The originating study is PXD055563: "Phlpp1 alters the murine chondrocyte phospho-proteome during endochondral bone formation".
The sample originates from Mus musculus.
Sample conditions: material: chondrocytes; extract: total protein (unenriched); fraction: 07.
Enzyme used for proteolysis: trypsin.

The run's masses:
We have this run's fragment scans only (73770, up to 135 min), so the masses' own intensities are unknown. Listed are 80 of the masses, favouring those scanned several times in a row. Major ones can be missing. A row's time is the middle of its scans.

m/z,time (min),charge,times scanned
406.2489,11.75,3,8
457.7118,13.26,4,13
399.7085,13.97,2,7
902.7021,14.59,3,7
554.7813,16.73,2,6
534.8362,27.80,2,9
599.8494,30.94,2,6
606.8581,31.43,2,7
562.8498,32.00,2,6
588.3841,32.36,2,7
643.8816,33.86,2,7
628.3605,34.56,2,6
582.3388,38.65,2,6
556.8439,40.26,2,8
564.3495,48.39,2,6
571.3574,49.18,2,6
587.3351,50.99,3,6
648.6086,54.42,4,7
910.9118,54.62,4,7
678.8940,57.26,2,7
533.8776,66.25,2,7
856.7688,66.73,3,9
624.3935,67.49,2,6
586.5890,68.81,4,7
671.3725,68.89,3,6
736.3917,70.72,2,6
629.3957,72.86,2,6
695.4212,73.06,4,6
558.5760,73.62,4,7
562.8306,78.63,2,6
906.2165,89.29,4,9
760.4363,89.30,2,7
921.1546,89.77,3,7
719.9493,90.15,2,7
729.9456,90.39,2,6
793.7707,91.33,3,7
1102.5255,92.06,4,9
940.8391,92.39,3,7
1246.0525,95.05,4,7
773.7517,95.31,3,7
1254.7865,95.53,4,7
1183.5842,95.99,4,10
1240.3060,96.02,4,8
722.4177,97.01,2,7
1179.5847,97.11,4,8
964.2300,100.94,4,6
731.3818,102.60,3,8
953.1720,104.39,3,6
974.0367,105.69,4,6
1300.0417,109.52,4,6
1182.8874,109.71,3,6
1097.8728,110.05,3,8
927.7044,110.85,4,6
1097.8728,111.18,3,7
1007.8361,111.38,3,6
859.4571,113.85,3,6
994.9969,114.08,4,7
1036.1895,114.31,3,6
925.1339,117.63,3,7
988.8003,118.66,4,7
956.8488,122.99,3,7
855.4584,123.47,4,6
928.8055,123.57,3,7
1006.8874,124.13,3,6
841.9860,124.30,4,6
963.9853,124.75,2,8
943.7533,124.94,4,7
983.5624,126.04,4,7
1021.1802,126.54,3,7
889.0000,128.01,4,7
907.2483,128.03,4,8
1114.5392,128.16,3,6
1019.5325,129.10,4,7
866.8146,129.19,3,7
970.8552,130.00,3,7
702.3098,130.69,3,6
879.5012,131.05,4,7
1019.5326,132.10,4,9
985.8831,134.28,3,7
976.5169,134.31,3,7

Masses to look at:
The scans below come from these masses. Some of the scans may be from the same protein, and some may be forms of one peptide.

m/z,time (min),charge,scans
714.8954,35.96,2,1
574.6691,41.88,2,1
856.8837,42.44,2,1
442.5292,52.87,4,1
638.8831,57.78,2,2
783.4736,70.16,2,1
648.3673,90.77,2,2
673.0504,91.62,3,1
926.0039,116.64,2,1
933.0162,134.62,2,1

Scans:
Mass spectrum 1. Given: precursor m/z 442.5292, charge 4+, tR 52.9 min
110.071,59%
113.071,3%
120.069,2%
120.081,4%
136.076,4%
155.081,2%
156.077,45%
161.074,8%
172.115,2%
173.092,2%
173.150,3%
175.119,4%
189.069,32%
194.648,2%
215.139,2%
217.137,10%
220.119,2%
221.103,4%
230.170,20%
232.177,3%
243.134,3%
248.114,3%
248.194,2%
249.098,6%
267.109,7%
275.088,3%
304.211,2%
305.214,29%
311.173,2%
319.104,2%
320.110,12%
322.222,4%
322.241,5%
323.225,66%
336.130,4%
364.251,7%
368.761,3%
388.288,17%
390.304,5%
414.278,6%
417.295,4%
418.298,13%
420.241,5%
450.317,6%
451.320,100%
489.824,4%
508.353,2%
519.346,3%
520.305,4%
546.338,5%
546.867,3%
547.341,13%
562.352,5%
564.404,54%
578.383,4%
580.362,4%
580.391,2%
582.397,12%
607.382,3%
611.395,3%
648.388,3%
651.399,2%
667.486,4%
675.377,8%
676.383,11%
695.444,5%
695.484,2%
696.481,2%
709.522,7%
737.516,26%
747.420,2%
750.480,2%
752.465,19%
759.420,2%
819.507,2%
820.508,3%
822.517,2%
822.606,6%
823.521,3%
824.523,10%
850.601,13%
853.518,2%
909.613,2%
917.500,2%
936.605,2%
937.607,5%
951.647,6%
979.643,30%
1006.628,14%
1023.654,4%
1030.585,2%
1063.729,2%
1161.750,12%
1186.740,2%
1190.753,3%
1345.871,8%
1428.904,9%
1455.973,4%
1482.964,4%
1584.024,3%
Matched peaks:
451.32  y1
580.36  y2
917.50  y5
418.30  b1
850.60  b2
979.64  b3
562.35  y2-H2O
390.30  a1
822.61  a2
951.65  a3
110.07  immonium H
305.21  whole tag
Leading candidate: (+304.21)-LK(+304.21)EAHEK(+304.21)
Match probability: 75%
Alternatives: none found
Protein: RBBP8 N-terminal like (Rbbp8nl, A2ABX0), if the peptide is right

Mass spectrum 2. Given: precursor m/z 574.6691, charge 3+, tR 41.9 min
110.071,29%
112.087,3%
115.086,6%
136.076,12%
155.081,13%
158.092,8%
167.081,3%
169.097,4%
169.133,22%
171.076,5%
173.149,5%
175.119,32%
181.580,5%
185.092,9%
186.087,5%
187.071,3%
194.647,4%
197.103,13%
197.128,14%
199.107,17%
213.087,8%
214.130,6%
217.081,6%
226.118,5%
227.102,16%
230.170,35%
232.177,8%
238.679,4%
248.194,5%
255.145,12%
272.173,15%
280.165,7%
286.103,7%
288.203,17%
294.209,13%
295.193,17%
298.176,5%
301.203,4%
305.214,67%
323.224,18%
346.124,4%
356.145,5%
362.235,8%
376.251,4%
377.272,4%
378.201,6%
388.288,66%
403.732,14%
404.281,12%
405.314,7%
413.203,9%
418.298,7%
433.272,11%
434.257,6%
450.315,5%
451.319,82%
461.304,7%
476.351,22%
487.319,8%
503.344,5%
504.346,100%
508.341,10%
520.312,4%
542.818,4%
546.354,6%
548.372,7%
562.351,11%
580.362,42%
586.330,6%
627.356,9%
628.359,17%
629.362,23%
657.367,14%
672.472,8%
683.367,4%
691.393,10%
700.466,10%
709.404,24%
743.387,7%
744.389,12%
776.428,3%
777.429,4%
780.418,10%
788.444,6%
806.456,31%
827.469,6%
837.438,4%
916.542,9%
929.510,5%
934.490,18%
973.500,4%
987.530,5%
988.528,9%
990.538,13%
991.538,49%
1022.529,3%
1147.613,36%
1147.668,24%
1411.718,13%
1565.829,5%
Matched peaks:
451.32  y1
580.36  y2
709.40  y3
806.46  y4
403.73  y4++
1022.53  y6
504.35  b2
301.20  b3++
700.47  b4
916.54  b6
562.35  y2-H2O
691.39  y3-H2O
788.44  y4-H2O
487.32  b2-NH3
405.31  a1
476.35  a2
672.47  a4
280.17  int. PVT-H2O
298.18  int. PVT
356.15  int. PEE
413.20  int. PVTD
305.21  whole tag
Leading candidate: K(+304.21)APVTDPEEK(+304.21)
Match probability: 80%
Alternatives: (+304.21)-KAPVTDPEEK(+304.21), 15%
Protein: Sister chromatid cohesion protein PDS5 homolog B (Pds5b, Q4VA53)

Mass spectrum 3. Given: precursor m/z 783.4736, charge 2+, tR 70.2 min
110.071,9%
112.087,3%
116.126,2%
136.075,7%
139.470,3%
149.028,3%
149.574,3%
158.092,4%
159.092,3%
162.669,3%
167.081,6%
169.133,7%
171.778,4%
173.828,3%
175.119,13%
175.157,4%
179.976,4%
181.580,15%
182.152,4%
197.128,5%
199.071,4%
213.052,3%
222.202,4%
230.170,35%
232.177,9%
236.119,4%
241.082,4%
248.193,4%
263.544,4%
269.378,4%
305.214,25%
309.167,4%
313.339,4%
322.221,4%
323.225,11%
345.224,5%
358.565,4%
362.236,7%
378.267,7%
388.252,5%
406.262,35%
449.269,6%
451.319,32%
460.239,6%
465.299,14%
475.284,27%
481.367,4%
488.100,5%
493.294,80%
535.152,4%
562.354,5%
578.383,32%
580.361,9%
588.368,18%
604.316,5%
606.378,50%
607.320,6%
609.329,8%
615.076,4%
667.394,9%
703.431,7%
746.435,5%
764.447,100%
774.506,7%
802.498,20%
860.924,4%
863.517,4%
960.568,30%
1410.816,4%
Matched peaks:
451.32  y1
580.36  y2
667.39  y3
764.45  y4
863.52  y5
960.57  y6
406.26  b1
493.29  b2
606.38  b3
703.43  b4
802.50  b5
562.35  y2-H2O
746.44  y4-H2O
475.28  b2-H2O
588.37  b3-H2O
378.27  a1
465.30  a2
578.38  a3
774.51  a5
169.13  int. PV-CO
197.13  int. PV
305.21  whole tag
Leading candidate: (+304.21)-TSIPVPSEK(+304.21)
Match probability: 99%
Alternatives: none found
Protein: RNA binding motif protein 6 (Rbm6, S4R1W5)

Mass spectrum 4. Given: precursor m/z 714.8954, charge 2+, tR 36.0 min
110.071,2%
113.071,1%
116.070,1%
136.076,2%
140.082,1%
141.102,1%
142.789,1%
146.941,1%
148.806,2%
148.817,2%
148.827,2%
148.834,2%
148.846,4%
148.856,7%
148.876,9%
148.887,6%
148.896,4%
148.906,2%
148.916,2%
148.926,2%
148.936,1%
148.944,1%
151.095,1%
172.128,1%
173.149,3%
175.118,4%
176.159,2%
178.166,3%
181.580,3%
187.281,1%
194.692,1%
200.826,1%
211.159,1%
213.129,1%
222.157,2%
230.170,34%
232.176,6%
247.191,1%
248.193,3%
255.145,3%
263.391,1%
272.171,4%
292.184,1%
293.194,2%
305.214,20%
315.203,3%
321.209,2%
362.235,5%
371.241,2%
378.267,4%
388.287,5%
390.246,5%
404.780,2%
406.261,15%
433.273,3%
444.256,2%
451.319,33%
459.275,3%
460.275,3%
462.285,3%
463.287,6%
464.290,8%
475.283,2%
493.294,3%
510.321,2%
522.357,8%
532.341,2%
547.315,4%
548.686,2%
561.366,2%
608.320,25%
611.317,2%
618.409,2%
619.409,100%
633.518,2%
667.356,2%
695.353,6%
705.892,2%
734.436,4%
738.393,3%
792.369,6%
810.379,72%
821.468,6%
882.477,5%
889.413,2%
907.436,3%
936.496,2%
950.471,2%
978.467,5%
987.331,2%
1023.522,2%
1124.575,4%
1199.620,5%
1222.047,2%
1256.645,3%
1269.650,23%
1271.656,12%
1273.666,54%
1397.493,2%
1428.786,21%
Matched peaks:
451.32  y1
522.36  y2
619.41  y3
734.44  y4
821.47  y5
936.50  y6
1023.52  y7
406.26  b1
493.29  b2
608.32  b3
695.35  b4
810.38  b5
907.44  b6
978.47  b7
475.28  b2-H2O
792.37  b5-H2O
889.41  b6-H2O
378.27  a1
667.36  a4
950.47  a7
705.89  prec-H2O++
1428.79  prec
305.21  whole tag
Leading candidate: (+304.21)-TSDSDPAK(+304.21)
Match probability: 99%
Alternatives: none found
Protein: Small ribosomal subunit protein mS29 (Dap3, Q9ER88)

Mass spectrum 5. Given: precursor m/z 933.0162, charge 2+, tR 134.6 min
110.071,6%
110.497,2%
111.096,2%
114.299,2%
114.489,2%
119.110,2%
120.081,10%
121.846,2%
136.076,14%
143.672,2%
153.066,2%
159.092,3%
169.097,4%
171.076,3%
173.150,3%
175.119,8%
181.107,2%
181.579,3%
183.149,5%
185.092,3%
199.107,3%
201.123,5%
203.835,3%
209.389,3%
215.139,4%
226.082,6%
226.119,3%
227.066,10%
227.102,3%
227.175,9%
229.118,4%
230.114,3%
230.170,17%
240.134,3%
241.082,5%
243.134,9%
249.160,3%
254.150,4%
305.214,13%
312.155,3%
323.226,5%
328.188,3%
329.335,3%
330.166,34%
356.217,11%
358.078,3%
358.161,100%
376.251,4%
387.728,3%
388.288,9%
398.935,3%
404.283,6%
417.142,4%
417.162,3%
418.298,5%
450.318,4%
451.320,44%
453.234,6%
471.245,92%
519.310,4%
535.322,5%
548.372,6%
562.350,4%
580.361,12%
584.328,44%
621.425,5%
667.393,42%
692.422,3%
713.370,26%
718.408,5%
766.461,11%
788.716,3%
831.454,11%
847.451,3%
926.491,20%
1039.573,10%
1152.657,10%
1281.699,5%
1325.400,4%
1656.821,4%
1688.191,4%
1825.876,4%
Matched peaks:
451.32  y1
580.36  y2
667.39  y3
766.46  y4
926.49  y5
1039.57  y6
1152.66  y7
1281.70  y8
358.16  b3
471.25  b4
584.33  b5
713.37  b6
562.35  y2-H2O
227.07  b2-H2O
453.23  b4-H2O
330.17  a3
201.12  int. DI-CO
215.14  int. LE-CO
227.18  int. IL
229.12  int. DI
243.13  int. LE
356.22  int. LLE
305.21  whole tag
Leading candidate: (+42.01)-SDILLELLC(+57.02)VSEK(+304.21)
Match probability: 99%
Alternatives: none found
Protein: Inositol polyphosphate 1-phosphatase (Inpp1, P49442)

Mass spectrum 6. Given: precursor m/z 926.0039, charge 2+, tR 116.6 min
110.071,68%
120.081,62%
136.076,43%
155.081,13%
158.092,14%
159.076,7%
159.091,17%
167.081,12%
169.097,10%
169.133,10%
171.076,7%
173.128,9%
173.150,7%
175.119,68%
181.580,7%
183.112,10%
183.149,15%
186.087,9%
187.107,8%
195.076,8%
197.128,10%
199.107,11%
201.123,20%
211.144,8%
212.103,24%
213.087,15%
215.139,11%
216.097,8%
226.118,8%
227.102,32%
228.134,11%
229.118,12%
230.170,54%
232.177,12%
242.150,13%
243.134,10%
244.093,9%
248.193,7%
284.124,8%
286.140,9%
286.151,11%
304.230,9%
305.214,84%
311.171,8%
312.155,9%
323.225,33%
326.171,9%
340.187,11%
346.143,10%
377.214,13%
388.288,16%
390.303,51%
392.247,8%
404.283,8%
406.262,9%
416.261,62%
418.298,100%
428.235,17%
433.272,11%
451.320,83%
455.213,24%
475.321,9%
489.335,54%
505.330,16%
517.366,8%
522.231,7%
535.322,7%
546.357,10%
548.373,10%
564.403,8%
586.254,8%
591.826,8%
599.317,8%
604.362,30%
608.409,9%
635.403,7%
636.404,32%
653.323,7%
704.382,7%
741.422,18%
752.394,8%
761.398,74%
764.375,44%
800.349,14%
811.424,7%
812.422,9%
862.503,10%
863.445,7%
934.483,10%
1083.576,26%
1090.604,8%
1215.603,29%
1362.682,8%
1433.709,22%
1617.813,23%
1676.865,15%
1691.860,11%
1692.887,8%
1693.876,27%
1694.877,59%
Matched peaks:
175.12  y1
416.26  y3
761.40  y6
1215.60  y10
1362.68  y11
1433.71  y12
418.30  b1
489.34  b2
636.40  b3
862.50  b5
1090.60  b7
158.09  y1-NH3
286.15  y2-NH3
390.30  a1
608.41  a3
340.19  int. PEL
346.14  int. DMV
455.21  int. PELD
586.25  int. PELDM
120.08  immonium F
305.21  whole tag
Leading candidate: (+304.21)-LAFPELDMVDLQR
Match probability: 99%
Alternatives: none found
Protein: Haloacid dehalogenase-like hydrolase domain-containing 5 (Hdhd5, Q91WM2)

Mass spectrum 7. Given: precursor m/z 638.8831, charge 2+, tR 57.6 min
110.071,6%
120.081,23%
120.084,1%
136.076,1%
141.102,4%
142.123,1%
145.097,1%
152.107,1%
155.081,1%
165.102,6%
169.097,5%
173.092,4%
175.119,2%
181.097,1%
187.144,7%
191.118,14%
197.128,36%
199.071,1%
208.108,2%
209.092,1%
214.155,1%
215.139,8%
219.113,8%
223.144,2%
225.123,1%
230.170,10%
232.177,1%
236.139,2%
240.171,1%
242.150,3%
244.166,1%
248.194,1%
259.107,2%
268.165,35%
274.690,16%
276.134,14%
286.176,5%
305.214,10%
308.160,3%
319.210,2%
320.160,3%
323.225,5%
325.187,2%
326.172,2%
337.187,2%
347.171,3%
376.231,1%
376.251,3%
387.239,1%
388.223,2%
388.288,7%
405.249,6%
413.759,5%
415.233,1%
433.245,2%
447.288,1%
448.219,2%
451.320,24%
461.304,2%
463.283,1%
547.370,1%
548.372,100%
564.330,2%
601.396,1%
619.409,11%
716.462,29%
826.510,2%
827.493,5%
Matched peaks:
451.32  y1
548.37  y2
619.41  y3
716.46  y4
215.14  b2
286.18  b3
433.25  b4
601.40  y3-H2O
827.49  y5-NH3
197.13  b2-H2O
268.17  b3-H2O
415.23  b4-H2O
187.14  a2
405.25  a4
141.10  int. PA-CO
145.10  int. TA-CO
155.08  int. TA-H2O
169.10  int. PA
173.09  int. TA
191.12  int. AF-CO
219.11  int. AF
276.13  int. FQ
320.16  int. TAF
347.17  int. AFQ
448.22  int. TAFQ
120.08  immonium F
305.21  whole tag
Leading candidate: LTAFQPAPK(+304.21)
Match probability: 99%
Alternatives: none found
Protein: Pyrroline-5-carboxylate reductase 1, mitochondrial (Pycr1, Q922W5)

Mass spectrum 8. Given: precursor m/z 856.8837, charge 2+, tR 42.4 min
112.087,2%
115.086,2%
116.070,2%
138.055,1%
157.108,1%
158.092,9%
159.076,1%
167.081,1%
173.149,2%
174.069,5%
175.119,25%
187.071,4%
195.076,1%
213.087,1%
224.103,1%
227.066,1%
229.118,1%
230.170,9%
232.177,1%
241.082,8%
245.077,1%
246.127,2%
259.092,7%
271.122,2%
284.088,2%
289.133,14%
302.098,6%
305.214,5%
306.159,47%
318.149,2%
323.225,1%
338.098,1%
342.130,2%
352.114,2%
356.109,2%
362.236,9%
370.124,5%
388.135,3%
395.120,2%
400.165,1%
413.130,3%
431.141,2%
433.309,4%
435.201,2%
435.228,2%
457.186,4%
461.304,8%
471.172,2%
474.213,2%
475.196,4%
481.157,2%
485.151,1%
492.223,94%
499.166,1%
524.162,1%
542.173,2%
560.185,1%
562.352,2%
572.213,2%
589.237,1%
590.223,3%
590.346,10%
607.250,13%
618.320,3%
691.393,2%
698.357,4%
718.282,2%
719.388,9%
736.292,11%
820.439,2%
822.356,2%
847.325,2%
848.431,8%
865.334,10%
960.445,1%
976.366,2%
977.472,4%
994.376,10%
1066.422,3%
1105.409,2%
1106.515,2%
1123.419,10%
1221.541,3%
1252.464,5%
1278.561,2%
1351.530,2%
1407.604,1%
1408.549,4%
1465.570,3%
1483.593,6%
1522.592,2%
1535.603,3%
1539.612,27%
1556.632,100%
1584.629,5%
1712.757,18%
Matched peaks:
175.12  y1
306.16  y2
435.20  y3
492.22  y4
607.25  y5
736.29  y6
865.33  y7
994.38  y8
1123.42  y9
1252.46  y10
1351.53  y11
362.24  b1
461.30  b2
590.35  b3
719.39  b4
848.43  b5
977.47  b6
1106.52  b7
1221.54  b8
1278.56  b9
1407.60  b10
157.11  y1-H2O
158.09  y1-NH3
289.13  y2-NH3
474.21  y4-H2O
475.20  y4-NH3
589.24  y5-H2O
590.22  y5-NH3
718.28  y6-H2O
847.33  y7-H2O
976.37  y8-H2O
1105.41  y9-H2O
433.31  a2
562.35  a3
691.39  a4
820.44  a5
1712.76  prec
159.08  int. GE-CO
187.07  int. GE
227.07  int. ED-H2O
229.12  int. VE
241.08  int. EE-H2O
245.08  int. ED
259.09  int. EE
284.09  int. EDG-H2O
302.10  int. EDG
370.12  int. EEE-H2O
388.14  int. EEE
431.14  int. EEDG
112.09  immonium R-NH3
305.21  whole tag
Leading candidate: (+304.21)-GVEEEEEDGEMR
Match probability: 99%
Alternatives: none found
Protein: Small nuclear ribonucleoprotein F (Snrpf, P62307)

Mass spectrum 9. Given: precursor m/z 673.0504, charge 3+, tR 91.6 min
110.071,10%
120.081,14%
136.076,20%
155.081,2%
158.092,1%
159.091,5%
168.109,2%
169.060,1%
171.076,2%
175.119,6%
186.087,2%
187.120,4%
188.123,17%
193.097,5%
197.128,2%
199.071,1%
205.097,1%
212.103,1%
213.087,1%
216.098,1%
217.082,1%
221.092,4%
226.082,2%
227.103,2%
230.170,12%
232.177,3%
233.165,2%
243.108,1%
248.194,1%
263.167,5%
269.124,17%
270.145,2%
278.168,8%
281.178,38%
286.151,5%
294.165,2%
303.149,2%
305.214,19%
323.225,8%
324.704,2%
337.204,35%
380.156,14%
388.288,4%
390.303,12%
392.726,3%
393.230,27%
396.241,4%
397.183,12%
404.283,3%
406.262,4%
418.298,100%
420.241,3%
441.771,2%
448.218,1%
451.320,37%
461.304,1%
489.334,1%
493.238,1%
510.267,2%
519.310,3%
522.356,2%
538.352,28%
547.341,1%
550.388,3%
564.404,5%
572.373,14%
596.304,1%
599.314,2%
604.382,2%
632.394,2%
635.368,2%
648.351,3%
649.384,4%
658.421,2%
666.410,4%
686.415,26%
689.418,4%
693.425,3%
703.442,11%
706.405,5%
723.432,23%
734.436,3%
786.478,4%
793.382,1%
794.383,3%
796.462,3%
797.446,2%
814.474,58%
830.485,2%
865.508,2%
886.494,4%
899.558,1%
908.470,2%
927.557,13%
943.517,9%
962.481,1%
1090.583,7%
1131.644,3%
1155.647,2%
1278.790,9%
Matched peaks:
451.32  y1
538.35  y2
666.41  y3
723.43  y4
886.49  y5
943.52  y6
1090.58  y7
418.30  b1
572.37  b3
686.42  b4
814.47  b5
927.56  b6
1131.64  b8
649.38  y3-NH3
324.70  y3-H2O++
706.41  y4-NH3
796.46  b5-H2O
797.45  b5-NH3
390.30  a1
658.42  a4
786.48  a5
899.56  a6
155.08  int. PG
158.09  int. GQ-CO
186.09  int. GQ
193.10  int. GY-CO
205.10  int. FG
216.10  int. QS
221.09  int. GY
243.11  int. NQ
269.12  int. PGN
397.18  int. PGNQ
510.27  int. PGNQI
120.08  immonium F
136.08  immonium Y
305.21  whole tag
Leading candidate: (+304.21)-LPGNQIFGYGQSK(+304.21)
Match probability: 99%
Alternatives: none found
Protein: RNA binding motif protein 6 (Rbm6, S4R1W5)

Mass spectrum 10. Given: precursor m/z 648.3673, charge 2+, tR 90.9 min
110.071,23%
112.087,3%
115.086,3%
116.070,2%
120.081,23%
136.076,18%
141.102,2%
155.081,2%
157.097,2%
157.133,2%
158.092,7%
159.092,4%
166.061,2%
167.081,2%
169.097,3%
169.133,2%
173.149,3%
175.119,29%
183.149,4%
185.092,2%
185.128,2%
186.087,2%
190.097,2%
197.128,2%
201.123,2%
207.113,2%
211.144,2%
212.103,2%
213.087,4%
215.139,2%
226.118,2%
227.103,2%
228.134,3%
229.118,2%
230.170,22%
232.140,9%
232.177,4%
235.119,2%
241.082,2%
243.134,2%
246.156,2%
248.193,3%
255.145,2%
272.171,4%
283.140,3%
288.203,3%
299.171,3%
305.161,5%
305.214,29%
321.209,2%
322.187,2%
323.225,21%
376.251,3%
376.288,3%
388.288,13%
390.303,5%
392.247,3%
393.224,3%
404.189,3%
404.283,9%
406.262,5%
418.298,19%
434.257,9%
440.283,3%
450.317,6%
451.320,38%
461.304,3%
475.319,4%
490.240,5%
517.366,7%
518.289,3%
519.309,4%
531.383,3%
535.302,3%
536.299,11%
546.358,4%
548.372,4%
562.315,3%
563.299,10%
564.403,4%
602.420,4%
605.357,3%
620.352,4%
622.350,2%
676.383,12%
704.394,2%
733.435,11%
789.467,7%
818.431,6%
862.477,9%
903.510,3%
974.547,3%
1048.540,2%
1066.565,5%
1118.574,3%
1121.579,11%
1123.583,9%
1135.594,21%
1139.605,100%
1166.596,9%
Matched peaks:
175.12  y1
322.19  y2
393.22  y3
620.35  y5
733.44  y6
862.48  y7
434.26  b1
563.30  b2
676.38  b3
789.47  b4
903.51  b5
974.55  b6
158.09  y1-NH3
305.16  y2-NH3
490.24  y4-NH3
406.26  a1
535.30  a2
299.17  int. LNA
112.09  immonium R-NH3
120.08  immonium F
305.21  whole tag
Leading candidate: (+304.21)-EEILNAFR
Match probability: 99%
Alternatives: none found
Protein: RNA binding motif protein 6 (Rbm6, S4R1W5)

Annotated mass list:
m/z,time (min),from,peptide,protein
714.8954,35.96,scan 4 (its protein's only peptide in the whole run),(+304.21)-TSDSDPAK(+304.21),Dap3 (rests on one peptide)
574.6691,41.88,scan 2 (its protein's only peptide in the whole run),K(+304.21)APVTDPEEK(+304.21) (site uncertain),Pds5b (rests on one peptide)
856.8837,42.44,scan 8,(+304.21)-GVEEEEEDGEMR,Snrpf
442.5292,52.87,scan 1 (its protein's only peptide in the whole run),(+304.21)-LK(+304.21)EAHEK(+304.21) (uncertain),"Rbbp8nl, if the peptide is right (rests on one peptide)"
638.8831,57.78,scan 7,LTAFQPAPK(+304.21),Pycr1
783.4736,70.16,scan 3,(+304.21)-TSIPVPSEK(+304.21),Rbm6
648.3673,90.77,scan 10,(+304.21)-EEILNAFR,Rbm6
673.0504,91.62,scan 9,(+304.21)-LPGNQIFGYGQSK(+304.21),Rbm6
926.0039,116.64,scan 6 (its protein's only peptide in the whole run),(+304.21)-LAFPELDMVDLQR,Hdhd5 (rests on one peptide)
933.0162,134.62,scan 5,(+42.01)-SDILLELLC(+57.02)VSEK(+304.21),Inpp1

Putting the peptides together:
- Scans 3, 9 and 10: 3 peptides of RNA binding motif protein 6 (Rbm6, S4R1W5). These scans cover residues 413-425, 470-477 and 579-587 of its 1118 residues.